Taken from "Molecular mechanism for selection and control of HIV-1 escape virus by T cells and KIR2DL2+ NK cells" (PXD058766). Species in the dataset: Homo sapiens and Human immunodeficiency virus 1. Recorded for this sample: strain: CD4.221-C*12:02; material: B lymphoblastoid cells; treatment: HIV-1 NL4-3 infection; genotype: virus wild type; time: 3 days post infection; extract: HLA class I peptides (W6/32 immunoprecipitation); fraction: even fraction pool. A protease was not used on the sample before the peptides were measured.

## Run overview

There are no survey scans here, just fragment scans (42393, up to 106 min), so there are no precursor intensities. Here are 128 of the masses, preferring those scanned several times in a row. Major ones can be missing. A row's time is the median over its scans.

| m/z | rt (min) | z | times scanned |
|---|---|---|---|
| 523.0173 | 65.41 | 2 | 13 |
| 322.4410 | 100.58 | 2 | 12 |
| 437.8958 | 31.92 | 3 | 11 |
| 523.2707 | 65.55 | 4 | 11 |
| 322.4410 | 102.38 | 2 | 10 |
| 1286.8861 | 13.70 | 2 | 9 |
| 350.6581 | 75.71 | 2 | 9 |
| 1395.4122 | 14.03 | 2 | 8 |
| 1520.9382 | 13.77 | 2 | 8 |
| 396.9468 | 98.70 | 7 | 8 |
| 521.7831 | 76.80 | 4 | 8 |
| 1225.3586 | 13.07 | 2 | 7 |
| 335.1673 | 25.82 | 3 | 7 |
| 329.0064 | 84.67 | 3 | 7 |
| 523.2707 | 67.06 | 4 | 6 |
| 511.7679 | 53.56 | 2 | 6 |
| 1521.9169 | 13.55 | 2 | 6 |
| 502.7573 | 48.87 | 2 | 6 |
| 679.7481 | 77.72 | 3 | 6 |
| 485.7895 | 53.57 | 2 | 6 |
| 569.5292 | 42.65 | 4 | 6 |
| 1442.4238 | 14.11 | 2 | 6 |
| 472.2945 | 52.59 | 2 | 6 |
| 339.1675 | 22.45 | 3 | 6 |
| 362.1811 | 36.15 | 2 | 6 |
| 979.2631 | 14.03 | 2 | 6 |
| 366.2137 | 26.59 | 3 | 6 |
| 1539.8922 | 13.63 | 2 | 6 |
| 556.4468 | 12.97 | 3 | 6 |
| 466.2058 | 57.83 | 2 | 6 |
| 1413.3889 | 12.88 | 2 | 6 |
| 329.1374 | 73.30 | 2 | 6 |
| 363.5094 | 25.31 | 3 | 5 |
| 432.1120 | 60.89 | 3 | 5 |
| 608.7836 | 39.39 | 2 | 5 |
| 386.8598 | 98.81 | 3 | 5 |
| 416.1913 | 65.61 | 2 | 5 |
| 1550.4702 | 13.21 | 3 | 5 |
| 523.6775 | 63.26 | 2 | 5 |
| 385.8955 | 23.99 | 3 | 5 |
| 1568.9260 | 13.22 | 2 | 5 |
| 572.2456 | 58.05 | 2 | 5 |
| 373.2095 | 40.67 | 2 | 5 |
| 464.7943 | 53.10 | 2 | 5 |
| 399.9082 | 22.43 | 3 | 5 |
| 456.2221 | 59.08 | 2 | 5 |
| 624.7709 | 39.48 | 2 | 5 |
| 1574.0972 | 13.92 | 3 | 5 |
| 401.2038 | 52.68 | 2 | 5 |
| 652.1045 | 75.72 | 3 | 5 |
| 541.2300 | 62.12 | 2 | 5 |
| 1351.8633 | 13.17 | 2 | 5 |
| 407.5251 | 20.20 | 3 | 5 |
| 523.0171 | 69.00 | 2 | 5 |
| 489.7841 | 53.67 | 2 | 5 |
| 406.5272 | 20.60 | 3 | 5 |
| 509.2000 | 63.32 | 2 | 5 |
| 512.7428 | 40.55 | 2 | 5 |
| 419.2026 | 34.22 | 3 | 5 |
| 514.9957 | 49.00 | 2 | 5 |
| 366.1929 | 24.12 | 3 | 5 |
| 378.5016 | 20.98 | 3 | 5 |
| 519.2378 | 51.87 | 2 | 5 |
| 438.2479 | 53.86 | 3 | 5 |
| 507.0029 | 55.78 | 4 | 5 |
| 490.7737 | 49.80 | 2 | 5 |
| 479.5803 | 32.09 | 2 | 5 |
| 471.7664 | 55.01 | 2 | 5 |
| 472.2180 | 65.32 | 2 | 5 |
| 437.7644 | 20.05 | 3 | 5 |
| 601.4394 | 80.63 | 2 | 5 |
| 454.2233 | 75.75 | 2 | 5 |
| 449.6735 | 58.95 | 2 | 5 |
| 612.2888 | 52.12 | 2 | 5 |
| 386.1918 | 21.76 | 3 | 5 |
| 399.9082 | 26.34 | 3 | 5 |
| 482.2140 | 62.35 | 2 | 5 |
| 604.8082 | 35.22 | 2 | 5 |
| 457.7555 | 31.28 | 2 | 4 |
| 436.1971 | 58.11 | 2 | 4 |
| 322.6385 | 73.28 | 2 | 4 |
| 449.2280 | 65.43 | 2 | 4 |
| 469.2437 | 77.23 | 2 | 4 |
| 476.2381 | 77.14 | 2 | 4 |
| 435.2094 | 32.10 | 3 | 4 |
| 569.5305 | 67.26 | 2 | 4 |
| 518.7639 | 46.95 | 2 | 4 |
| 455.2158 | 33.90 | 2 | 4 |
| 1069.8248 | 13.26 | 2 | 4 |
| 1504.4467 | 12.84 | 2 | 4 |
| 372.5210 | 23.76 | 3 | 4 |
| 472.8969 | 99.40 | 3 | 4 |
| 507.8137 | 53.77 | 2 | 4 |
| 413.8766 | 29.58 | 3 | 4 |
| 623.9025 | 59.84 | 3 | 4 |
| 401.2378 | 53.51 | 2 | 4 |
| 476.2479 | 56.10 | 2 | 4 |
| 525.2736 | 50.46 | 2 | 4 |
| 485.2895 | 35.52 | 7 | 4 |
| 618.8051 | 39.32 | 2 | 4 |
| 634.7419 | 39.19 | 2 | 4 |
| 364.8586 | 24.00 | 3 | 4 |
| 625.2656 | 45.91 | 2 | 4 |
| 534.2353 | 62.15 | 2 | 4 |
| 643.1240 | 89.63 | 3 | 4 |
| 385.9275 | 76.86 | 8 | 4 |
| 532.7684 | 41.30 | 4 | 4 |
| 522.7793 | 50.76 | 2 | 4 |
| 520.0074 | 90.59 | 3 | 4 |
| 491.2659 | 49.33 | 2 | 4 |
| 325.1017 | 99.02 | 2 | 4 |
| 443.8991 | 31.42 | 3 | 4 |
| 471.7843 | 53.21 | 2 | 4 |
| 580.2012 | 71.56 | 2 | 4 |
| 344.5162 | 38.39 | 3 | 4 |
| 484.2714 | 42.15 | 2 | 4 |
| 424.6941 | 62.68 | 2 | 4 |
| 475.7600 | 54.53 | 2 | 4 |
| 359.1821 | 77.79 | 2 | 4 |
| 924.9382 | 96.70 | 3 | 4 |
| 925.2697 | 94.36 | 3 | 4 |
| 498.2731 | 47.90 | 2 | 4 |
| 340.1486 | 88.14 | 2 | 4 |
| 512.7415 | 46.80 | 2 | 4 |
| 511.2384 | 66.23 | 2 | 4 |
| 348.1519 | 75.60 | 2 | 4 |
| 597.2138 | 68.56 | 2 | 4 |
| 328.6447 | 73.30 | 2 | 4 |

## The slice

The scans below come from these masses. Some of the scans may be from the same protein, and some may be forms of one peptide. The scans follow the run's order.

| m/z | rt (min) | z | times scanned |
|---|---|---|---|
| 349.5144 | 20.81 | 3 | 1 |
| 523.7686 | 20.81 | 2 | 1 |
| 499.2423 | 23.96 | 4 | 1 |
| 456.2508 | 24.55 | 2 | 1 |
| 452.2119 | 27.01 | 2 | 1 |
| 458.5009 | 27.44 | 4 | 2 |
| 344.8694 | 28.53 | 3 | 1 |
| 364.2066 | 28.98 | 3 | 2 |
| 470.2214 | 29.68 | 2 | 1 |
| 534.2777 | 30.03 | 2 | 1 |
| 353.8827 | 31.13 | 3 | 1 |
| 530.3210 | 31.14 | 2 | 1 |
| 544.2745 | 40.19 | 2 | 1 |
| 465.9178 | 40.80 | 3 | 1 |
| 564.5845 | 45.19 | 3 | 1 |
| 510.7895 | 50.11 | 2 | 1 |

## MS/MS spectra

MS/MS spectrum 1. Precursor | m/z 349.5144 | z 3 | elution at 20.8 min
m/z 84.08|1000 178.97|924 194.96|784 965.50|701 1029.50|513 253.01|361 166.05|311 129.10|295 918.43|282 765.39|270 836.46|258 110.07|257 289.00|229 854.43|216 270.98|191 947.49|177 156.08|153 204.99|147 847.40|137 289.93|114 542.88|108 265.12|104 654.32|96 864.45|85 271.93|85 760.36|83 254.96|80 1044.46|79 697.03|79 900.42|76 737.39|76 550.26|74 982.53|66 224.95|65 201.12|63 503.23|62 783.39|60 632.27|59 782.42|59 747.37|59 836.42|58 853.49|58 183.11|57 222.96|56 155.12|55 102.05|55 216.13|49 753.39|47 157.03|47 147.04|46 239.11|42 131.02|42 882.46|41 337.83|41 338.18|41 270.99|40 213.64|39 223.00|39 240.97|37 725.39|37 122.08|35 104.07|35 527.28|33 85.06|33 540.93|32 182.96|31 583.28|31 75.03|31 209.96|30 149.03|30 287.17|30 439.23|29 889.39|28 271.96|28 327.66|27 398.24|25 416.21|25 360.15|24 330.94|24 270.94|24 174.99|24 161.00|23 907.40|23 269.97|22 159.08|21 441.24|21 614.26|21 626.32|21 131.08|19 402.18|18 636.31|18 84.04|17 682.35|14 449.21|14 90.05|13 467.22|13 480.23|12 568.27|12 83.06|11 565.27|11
Matched peaks:
imm(K-NH3)	84.08
y1	166.05
y8	918.43
b7-NH3	765.39
imm(H)	110.07
y8-CH4SO	854.43
y7	847.40
y2	265.12
b8-NH3	864.45
y6	760.36
y8-H2O	900.42
y2-CH4SO	201.12
y4	503.23
y7-CH4SO	783.39
y5	632.27
b7	782.42
b2-NH3	183.11
imm(E)	102.05
y3-CH4SO	338.18
b5-NH3	527.28
b3	287.17
y4-CH4SO	439.23
b4-NH3	398.24
b8++	441.24
y5-H2O	614.26
y3	402.18
imm(E-H2O)	84.04
y5-CH4SO	568.27
Interpretation: KASKETHVM(ox)
Certainty: confident, 99%
Source protein: Proteasome activator complex subunit 2 (PSME2, Q9UL46)

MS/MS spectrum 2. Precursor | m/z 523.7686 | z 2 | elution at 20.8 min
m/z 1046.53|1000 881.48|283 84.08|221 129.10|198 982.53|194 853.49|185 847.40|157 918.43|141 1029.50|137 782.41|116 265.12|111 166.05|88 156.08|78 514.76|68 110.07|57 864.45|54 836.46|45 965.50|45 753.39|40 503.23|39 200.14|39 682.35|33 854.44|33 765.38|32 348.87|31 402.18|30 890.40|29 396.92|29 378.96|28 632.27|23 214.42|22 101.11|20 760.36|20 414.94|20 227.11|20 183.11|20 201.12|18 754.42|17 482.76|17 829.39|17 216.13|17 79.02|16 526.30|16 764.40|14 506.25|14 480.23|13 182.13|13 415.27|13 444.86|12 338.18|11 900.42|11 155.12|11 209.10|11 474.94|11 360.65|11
The same neutral mass as scan 1, in a different charge state and at about the same time. The peaks in common include scan 1's y1, y2, y3, y4, y5, y6, y7 and y8.
Matched peaks:
prec	1046.53
b8	881.48
imm(K-NH3)	84.08
a8	853.49
y7	847.40
y8	918.43
b7	782.41
y2	265.12
y1	166.05
prec-H2O++	514.76
imm(H)	110.07
b8-NH3	864.45
y4	503.23
b2	200.14
y8-CH4SO	854.44
b7-NH3	765.38
y3	402.18
y5	632.27
a1	101.11
y6	760.36
b2-NH3	183.11
y2-CH4SO	201.12
a7	754.42
y7-H2O	829.39
b5-H2O	526.30
b7-H2O	764.40
b2-H2O	182.13
b4	415.27
y3-CH4SO	338.18
y8-H2O	900.42
Interpretation: KASKETHVM(ox)
Certainty: confident, 99%
Source protein: Proteasome activator complex subunit 2 (PSME2, Q9UL46)

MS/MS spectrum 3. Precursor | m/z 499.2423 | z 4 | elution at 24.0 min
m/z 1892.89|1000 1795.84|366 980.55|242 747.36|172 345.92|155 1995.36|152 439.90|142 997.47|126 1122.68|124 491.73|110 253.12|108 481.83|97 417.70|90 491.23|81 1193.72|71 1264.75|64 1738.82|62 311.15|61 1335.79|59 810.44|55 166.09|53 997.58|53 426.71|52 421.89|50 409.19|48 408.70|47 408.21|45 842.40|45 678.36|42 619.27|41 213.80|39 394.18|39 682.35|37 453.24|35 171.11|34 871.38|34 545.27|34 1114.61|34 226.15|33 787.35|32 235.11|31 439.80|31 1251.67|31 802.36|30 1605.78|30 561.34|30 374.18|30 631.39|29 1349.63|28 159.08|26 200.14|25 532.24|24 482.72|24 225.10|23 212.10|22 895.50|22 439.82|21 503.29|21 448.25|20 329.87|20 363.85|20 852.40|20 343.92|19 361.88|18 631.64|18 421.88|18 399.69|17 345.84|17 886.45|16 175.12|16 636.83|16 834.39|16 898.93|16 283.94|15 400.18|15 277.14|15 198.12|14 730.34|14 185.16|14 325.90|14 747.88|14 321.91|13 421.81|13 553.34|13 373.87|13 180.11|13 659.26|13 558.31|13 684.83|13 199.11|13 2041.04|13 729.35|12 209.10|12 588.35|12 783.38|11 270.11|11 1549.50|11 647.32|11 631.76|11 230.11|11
Matched peaks:
y16	1892.89
y15	1795.84
prec++	997.47
y14	1738.82
y11-NH3++	682.35
a2	171.11
y9	1114.61
y10	1251.67
y13-H2O	1605.78
y5	631.39
y4	503.29
y16+++	631.64
y1	175.12
y12++	747.88
b2	199.11
int PGD	270.11
Interpretation: TPGDENEHAHFQKAKER
Certainty: confident, 99%
Source protein: Amyloid-beta precursor protein (APP, P05067)

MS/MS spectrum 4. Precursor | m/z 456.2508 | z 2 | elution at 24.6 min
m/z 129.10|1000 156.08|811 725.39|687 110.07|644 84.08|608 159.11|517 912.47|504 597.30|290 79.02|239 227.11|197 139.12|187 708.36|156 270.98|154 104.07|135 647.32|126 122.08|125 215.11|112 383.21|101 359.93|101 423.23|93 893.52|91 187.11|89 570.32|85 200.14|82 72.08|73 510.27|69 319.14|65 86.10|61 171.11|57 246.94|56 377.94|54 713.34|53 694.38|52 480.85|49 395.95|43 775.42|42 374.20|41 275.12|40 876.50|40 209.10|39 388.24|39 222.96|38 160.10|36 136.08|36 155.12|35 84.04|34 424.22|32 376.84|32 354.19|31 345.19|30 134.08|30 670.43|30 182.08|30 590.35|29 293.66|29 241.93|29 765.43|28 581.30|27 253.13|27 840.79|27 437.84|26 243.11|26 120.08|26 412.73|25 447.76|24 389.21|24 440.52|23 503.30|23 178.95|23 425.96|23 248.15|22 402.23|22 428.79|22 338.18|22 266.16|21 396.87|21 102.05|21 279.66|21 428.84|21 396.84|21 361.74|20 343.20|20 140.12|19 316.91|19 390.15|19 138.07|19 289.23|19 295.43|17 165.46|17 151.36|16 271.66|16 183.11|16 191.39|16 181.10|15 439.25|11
Matched peaks:
y1	156.08
y7	725.39
imm(H)	110.07
imm(K-NH3)	84.08
a2	159.11
y6	597.30
y2	227.11
y7-NH3	708.36
y4	423.23
b2	187.11
imm(V)	72.08
y5	510.27
int VA	171.11
y2-H2O	209.10
y7-H2O++	354.19
b6++	293.66
y8++	412.73
b4	402.23
b7++	343.20
y1-H2O	138.07
Interpretation: SVKSSPVAH
Certainty: confident, 99%
Source protein: Tetratricopeptide repeat protein 17 (TTC17, Q96AE7)

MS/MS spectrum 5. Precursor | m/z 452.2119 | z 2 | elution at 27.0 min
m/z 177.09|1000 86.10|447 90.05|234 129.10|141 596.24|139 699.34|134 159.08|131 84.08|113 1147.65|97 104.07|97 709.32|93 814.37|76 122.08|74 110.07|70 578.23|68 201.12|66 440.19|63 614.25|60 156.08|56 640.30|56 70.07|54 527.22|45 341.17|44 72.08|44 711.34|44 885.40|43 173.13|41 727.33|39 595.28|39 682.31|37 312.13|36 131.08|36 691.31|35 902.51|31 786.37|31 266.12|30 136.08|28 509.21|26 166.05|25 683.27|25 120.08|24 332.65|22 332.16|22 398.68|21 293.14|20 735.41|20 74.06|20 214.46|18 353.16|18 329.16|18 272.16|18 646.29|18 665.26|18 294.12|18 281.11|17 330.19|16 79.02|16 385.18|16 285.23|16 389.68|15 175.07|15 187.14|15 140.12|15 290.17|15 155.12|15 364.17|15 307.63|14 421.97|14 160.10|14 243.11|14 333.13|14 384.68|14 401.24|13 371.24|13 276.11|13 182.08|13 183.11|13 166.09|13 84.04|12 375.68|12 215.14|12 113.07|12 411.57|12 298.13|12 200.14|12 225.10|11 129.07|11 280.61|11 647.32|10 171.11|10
Matched peaks:
y2	177.09
imm(L/I)	86.10
y1	90.05
b6-H2O	596.24
a7	699.34
y2-H2O	159.08
b7-H2O	709.32
b8	814.37
imm(H)	110.07
int SL	201.12
b4	440.19
b6	614.25
b5	527.22
y7-H2O	711.34
int SL-CO	173.13
b7	727.33
b3	312.13
a8	786.37
int HQ	266.12
b5-H2O	509.21
b8-H2O++	398.68
int SHQ	353.16
y3-H2O	272.16
b3-H2O	294.12
b2	175.07
y3	290.17
b7++	364.17
b6++	307.63
int SL-H2O	183.11
imm(Q-NH3)	84.04
int SH	225.10
Interpretation: SSHQSSLSA
Certainty: confident, 99%
Source protein: Ubiquitin-associated protein 2 (UBAP2, Q5T6F2)

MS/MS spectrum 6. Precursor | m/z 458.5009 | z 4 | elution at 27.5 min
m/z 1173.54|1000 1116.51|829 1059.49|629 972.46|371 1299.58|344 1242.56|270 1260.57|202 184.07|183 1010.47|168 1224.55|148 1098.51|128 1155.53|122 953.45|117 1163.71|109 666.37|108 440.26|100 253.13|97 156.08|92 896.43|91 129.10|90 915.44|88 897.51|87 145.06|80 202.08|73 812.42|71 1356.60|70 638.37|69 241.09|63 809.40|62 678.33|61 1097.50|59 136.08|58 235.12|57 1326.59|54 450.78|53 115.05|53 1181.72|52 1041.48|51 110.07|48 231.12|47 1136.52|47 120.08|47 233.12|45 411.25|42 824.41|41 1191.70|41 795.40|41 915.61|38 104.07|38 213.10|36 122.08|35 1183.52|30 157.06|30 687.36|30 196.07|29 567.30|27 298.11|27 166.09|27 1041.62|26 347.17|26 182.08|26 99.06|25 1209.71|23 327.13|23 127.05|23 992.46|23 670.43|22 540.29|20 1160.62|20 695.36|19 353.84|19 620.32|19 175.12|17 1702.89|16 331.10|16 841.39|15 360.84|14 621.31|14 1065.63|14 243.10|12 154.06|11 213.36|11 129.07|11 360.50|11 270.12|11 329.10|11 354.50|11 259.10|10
Matched peaks:
imm(H)	110.07
imm(F)	120.08
y3	411.25
y6	824.41
y5	687.36
y4	540.29
y1	175.12
y13	1702.89
Interpretation: KDRQHTLKHFEHVR
Certainty: fairly confident, 90%
Source protein: Amyloid-beta precursor protein (APP, P05067)

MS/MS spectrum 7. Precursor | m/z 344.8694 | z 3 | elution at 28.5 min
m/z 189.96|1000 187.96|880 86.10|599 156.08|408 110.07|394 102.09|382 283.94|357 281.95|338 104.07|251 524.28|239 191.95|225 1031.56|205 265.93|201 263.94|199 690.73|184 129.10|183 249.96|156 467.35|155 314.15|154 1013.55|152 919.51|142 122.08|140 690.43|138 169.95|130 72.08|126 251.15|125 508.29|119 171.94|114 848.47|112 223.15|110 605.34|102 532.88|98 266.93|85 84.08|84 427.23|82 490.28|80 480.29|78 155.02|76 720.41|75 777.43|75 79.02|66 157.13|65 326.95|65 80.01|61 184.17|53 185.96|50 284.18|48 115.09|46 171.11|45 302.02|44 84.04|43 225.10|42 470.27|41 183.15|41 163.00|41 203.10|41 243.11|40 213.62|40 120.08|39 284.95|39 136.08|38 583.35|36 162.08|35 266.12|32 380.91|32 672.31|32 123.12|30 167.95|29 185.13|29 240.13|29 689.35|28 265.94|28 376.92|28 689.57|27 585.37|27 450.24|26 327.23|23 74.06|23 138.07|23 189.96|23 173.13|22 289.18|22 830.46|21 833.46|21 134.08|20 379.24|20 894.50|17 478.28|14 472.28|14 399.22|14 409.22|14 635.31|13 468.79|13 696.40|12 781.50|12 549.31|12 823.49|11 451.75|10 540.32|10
Matched peaks:
imm(L/I)	86.10
y1	156.08
imm(H)	110.07
y9	919.51
imm(V)	72.08
y8	848.47
imm(K-NH3)	84.08
y6	720.41
y7	777.43
a2	157.13
y2-H2O	225.10
y4	470.27
y2	243.11
y5	583.35
int AGH	266.12
b2	185.13
b5	450.24
y1-H2O	138.07
y8-H2O	830.46
Interpretation: LAAGHLVKSH
Certainty: confident, 99%
Source protein: 3-hydroxy-3-methylglutaryl-coenzyme A reductase (HMGCR, P04035)

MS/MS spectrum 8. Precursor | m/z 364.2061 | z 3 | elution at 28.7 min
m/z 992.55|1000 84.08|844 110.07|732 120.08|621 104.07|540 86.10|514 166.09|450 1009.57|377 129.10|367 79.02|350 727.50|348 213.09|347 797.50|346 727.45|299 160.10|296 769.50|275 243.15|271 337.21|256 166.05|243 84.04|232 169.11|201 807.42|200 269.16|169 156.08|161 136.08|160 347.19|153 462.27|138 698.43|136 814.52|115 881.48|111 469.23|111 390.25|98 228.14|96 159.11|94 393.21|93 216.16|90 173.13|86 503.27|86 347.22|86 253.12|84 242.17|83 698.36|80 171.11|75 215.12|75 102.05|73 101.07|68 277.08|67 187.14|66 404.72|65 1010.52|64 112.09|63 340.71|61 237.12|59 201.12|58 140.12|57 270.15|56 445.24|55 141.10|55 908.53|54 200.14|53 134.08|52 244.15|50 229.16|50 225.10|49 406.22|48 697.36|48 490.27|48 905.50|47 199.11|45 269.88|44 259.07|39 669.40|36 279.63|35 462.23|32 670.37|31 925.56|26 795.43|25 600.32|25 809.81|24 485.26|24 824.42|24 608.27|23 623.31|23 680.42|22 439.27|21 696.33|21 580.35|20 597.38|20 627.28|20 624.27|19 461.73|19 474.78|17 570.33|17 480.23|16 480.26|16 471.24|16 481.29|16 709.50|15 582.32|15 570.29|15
Matched peaks:
imm(K-NH3)	84.08
imm(L/I)	86.10
b7	797.50
a7	769.50
y1	166.05
imm(Q-NH3)	84.04
b6	698.43
b7-H2O++	390.25
y1-CH4SO	102.05
imm(Q)	101.07
y2-NH3	277.08
imm(R-NH3)	112.09
b6-H2O++	340.71
b8-NH3	908.53
b2	200.14
b8	925.56
b6-H2O	680.42
b5-NH3	580.35
b5	597.38
Interpretation: KARQLTVQM(ox)
Certainty: fairly confident, 90%
Source protein: Nucleosome assembly protein 1-like 1 (NAP1L1, P55209)

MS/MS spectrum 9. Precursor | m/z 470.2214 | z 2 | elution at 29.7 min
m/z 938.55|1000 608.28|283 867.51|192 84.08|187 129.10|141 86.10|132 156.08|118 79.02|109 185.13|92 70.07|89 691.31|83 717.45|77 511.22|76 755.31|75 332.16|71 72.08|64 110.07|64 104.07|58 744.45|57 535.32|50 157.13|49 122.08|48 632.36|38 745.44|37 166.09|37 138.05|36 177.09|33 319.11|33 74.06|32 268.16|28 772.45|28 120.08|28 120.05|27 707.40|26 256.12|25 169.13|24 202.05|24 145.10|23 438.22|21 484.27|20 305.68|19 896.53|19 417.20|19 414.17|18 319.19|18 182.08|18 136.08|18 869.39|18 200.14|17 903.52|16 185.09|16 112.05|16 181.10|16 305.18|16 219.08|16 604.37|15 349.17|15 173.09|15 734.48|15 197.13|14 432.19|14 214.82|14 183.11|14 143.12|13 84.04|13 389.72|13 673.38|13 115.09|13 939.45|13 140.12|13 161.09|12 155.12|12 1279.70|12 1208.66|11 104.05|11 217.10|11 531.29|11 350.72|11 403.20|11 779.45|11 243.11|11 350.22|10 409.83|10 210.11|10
Matched peaks:
y6	608.28
imm(L/I)	86.10
y1	156.08
b2	185.13
imm(P)	70.07
y7-CH4SO	691.31
y5	511.22
y7	755.31
b3	332.16
imm(H)	110.07
a2	157.13
y5++	256.12
prec-CH4SO++	438.22
y4	414.17
imm(M)	104.05
y2	243.11
Interpretation: LAM(ox)PPGNSH
Certainty: confident, 99%
Source protein: Ubiquitin carboxyl-terminal hydrolase CYLD (CYLD, Q9NQC7)

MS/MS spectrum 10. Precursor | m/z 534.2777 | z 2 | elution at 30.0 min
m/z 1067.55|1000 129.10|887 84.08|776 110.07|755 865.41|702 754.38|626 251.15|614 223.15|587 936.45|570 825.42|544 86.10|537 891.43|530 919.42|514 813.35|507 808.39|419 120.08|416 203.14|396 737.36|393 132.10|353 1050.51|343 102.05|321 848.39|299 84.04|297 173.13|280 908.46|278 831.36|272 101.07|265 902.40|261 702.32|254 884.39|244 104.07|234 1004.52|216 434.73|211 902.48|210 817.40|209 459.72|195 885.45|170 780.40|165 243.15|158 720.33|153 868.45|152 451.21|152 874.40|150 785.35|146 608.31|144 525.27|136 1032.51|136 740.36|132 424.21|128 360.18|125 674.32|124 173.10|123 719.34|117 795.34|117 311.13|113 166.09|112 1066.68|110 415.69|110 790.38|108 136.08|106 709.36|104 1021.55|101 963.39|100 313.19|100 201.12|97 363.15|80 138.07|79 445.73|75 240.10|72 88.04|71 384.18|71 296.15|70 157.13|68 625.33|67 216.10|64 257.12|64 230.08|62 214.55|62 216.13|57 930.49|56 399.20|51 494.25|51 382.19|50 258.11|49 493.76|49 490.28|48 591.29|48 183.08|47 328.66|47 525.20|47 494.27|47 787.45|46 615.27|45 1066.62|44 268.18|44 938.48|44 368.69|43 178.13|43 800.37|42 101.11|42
Matched peaks:
prec	1067.55
imm(K-NH3)	84.08
imm(H)	110.07
b7	865.41
b2	251.15
a2	223.15
b8	936.45
imm(L/I)	86.10
b8-NH3	919.42
y2	203.14
b6	737.36
y1	132.10
imm(E)	102.05
b7-NH3	848.39
imm(E-H2O)	84.04
a8	908.46
imm(Q)	101.07
y7	817.40
b8-H2O++	459.72
b6-NH3	720.33
b5	608.31
prec-H2O++	525.27
b7-H2O++	424.21
b6-H2O++	360.18
b6-H2O	719.34
a6	709.36
y3-H2O	313.19
imm(D)	88.04
b5-NH3++	296.15
y8	930.49
b5-NH3	591.29
b4	494.27
y7-NH3	800.37
imm(K)	101.11
Interpretation: HIKDNEQAL
Certainty: confident, 99%
Source protein: Mesoderm induction early response protein 1 (MIER1, Q8N108)

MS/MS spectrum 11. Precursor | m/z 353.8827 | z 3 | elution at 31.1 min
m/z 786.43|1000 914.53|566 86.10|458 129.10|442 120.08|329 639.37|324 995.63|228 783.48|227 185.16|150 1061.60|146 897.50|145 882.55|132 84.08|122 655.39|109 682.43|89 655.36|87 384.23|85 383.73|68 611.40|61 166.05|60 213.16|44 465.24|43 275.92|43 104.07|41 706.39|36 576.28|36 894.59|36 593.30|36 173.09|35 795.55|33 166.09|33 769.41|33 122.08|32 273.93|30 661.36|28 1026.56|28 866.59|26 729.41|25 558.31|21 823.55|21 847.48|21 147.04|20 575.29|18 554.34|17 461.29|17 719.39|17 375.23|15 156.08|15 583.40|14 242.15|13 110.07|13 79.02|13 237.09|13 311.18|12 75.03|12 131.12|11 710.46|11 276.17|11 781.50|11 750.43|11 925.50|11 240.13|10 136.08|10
Matched peaks:
imm(L/I)	86.10
y8-CH4SO	783.48
a2	185.16
y9-CH4SO	882.55
imm(K-NH3)	84.08
y7-CH4SO	655.39
b6	611.40
y1	166.05
b2	213.16
b9	894.59
y2-CH4SO	173.09
a8	795.55
a9	866.59
b8	823.55
y8	847.48
y7	719.39
a6	583.40
y2	237.09
Interpretation: IVKGGRIVAM(ox)
Certainty: confident, 98%
Source protein: Dihydropyrimidine dehydrogenase [NADP(+)] (DPYD, Q12882)

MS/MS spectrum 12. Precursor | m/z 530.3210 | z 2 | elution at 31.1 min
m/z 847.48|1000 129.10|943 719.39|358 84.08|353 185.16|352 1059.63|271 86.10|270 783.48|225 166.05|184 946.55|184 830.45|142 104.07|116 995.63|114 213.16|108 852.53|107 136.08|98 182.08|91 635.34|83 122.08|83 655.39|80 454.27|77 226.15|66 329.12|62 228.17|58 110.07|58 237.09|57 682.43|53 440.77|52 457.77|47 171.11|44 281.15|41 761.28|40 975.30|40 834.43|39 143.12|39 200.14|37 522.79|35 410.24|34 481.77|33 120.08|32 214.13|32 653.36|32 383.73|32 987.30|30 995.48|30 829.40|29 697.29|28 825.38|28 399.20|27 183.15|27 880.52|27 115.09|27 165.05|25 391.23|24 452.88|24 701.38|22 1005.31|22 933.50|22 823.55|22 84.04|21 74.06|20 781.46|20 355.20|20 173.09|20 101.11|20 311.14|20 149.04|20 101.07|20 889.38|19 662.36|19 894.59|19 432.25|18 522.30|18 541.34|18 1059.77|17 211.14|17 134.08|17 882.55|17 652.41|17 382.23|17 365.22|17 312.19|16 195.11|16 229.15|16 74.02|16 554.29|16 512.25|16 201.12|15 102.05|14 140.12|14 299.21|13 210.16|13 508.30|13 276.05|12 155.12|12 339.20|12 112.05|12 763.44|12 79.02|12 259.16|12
Same neutral mass as scan 11, at another charge and at about the same time. The peaks in common include that scan's b2, b8, b9, y1, y2, y7 and y8.
Matched peaks:
y8	847.48
y7	719.39
imm(K-NH3)	84.08
a2	185.16
prec	1059.63
imm(L/I)	86.10
y8-CH4SO	783.48
y1	166.05
y9	946.55
y8-NH3	830.45
b2	213.16
y7-CH4SO	655.39
y2	237.09
b8	823.55
y2-CH4SO	173.09
imm(K)	101.11
y6	662.36
b9	894.59
y5-CH4SO	541.34
y9-CH4SO	882.55
y1-CH4SO	102.05
Interpretation: IVKGGRIVAM(ox)
Certainty: confident, 99%
Source protein: Dihydropyrimidine dehydrogenase [NADP(+)] (DPYD, Q12882)

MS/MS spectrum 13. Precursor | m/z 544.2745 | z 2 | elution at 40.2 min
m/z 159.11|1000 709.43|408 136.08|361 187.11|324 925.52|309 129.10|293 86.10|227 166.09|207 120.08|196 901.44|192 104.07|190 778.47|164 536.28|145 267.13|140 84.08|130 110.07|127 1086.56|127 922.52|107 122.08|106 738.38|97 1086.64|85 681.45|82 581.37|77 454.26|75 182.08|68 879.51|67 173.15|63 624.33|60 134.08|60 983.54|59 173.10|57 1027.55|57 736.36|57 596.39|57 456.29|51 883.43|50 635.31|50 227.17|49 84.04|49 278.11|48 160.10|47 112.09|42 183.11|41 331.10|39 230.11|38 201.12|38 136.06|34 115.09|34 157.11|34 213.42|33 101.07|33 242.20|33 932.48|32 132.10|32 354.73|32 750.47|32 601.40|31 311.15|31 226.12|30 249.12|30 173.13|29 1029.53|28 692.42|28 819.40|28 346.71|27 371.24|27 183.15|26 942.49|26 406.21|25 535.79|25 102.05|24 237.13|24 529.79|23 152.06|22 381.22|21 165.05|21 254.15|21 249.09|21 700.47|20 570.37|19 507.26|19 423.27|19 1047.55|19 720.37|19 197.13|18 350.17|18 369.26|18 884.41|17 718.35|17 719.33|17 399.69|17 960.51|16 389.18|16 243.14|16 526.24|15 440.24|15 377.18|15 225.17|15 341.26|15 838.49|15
Matched peaks:
a2	159.11
imm(Y)	136.08
b2	187.11
y1	166.09
imm(F)	120.08
y7	901.44
y2	267.13
imm(K-NH3)	84.08
y6	738.38
y5	624.33
y7-H2O	883.43
imm(Q-NH3)	84.04
imm(Q)	101.07
y2-H2O	249.12
int YNK	406.21
int YNKT	507.26
y6-H2O	720.37
b3	350.17
y7-NH3	884.41
y3-H2O	377.18
Interpretation: SVYNKTQTF
Certainty: confident, 99%
Source protein: Ubiquitin-associated protein 2 (UBAP2, Q5T6F2)

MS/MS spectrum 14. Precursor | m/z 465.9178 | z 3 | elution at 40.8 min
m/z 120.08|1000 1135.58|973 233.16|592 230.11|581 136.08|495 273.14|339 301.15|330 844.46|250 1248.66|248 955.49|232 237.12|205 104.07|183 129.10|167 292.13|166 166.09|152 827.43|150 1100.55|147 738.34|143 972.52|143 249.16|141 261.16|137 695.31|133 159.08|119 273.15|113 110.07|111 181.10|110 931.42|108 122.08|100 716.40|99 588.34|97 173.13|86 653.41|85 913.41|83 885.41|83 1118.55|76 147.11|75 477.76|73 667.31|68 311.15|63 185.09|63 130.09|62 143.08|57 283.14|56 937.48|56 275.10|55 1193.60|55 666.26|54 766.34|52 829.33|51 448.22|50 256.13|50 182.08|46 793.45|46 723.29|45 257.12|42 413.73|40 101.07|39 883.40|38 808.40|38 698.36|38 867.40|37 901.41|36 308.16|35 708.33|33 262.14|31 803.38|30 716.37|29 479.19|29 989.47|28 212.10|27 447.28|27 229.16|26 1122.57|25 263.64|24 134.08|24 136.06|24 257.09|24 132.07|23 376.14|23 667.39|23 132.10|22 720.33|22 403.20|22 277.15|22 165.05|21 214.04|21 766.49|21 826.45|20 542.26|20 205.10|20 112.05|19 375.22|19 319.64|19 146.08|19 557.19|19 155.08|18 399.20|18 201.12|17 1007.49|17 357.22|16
Matched peaks:
imm(F)	120.08
y9	1135.58
a2	233.16
imm(Y)	136.08
y7	844.46
y10	1248.66
y8-NH3	955.49
y1-H2O	129.10
int YQ	292.13
y7-NH3	827.43
y8	972.52
int LY-CO	249.16
b2	261.16
y6	716.40
y5	588.34
y9-NH3	1118.55
y1	147.11
y8-H2O++	477.76
y1-NH3	130.09
int QQ	257.12
y7-H2O++	413.73
imm(Q)	101.07
b6	808.40
y2	262.14
int LY	277.15
y7-H2O	826.45
y3	375.22
Interpretation: FLYQQQGRLDK
Certainty: confident, 99%
Source protein: HLA class II histocompatibility antigen gamma chain (CD74, P04233)

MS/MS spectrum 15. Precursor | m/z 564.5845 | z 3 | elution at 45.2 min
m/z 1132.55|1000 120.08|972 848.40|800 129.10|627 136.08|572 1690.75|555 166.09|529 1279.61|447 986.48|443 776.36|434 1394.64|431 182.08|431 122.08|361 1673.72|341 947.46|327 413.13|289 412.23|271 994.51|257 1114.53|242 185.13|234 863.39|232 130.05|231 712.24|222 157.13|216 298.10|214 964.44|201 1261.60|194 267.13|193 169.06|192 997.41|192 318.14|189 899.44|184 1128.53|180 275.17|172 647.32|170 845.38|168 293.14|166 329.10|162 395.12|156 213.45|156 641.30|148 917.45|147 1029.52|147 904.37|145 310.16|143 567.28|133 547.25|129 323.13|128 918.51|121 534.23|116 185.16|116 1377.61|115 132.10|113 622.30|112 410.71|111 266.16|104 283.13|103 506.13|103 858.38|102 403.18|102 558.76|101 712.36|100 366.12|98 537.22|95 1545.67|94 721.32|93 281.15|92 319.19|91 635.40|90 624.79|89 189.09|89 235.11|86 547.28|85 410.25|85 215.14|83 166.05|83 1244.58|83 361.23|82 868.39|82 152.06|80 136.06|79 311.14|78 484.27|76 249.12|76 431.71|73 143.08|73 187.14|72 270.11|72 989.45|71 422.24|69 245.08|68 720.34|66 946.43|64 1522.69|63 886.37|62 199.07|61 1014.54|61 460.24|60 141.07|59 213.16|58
Matched peaks:
y9	1132.55
imm(F)	120.08
y10	1279.61
y11	1394.64
b4	413.13
y3	412.23
y9-H2O	1114.53
y1-NH3	130.05
b3	298.10
y10-H2O	1261.60
b2	169.06
y2	275.17
b4-H2O	395.12
y5	641.30
b8	904.37
y11-NH3	1377.61
b13	1545.67
a3	270.11
b8-H2O	886.37
a2	141.07
Interpretation: (pyro)-QGEDFSRTFNDHKQ
Certainty: confident, 99%
Source protein: Golgi integral membrane protein 4 (GOLIM4, O00461)

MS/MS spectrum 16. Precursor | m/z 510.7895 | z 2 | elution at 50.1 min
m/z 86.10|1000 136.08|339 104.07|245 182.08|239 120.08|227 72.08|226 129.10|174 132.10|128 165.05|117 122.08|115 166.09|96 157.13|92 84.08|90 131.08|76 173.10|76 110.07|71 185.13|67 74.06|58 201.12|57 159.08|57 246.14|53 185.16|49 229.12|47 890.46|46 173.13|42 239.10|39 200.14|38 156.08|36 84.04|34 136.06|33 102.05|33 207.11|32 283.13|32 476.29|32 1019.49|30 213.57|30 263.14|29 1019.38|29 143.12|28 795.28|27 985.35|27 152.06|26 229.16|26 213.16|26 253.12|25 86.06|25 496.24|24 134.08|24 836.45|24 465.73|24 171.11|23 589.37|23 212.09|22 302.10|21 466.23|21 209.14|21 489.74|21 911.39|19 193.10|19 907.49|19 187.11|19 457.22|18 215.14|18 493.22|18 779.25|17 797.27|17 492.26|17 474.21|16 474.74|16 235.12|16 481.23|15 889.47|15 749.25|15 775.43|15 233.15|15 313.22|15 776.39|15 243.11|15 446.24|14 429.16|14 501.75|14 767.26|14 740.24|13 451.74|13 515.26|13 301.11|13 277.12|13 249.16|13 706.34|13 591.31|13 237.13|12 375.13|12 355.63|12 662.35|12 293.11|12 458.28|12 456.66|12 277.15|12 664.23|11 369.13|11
Matched peaks:
imm(L/I)	86.10
imm(Y)	136.08
y1	132.10
a2	157.13
imm(K-NH3)	84.08
b2	185.13
y2	246.14
y2-NH3	229.12
y8-NH3	890.46
imm(E-H2O)	84.04
imm(E)	102.05
b4	476.29
y7	836.45
b5	589.37
y8	907.49
b8	889.47
b7	775.43
b3	313.22
int GEN	301.11
b4-H2O	458.28
Interpretation: IAKYIGENL
Certainty: confident, 99%
Source protein: 60S ribosome subunit biogenesis protein NIP7 homolog (NIP7, Q9Y221)

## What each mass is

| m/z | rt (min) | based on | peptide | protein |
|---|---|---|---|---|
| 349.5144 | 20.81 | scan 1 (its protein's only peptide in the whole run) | KASKETHVM(ox) | PSME2 (rests on one peptide) |
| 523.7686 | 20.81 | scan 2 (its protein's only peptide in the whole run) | KASKETHVM(ox) | PSME2 (rests on one peptide) |
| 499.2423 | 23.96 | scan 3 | TPGDENEHAHFQKAKER | APP |
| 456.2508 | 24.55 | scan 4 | SVKSSPVAH | TTC17 |
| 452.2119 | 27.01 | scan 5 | SSHQSSLSA | UBAP2 |
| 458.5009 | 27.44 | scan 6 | KDRQHTLKHFEHVR | APP |
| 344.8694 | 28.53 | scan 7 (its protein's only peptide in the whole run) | LAAGHLVKSH | HMGCR (rests on one peptide) |
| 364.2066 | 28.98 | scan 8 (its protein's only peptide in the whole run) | KARQLTVQM(ox) | NAP1L1 (rests on one peptide) |
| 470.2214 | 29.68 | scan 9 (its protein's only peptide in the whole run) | LAM(ox)PPGNSH | CYLD (rests on one peptide) |
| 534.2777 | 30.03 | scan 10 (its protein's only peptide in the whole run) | HIKDNEQAL | MIER1 (rests on one peptide) |
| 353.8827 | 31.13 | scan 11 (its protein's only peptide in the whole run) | IVKGGRIVAM(ox) | DPYD (rests on one peptide) |
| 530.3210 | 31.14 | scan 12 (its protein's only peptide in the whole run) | IVKGGRIVAM(ox) | DPYD (rests on one peptide) |
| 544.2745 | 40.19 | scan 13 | SVYNKTQTF | UBAP2 |
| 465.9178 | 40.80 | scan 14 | FLYQQQGRLDK | CD74 |
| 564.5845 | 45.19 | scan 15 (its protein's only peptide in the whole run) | (pyro)-QGEDFSRTFNDHKQ | GOLIM4 (rests on one peptide) |
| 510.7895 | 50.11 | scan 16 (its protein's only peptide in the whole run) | IAKYIGENL | NIP7 (rests on one peptide) |

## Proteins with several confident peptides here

- Scans 3 and 6: 2 peptides of Amyloid-beta precursor protein (APP, P05067). These scans cover residues 381-397 and 503-516 of its 770 residues.
- Scans 5 and 13: 2 peptides of Ubiquitin-associated protein 2 (UBAP2, Q5T6F2). These scans cover residues 706-714 and 1018-1026 of its 1119 residues.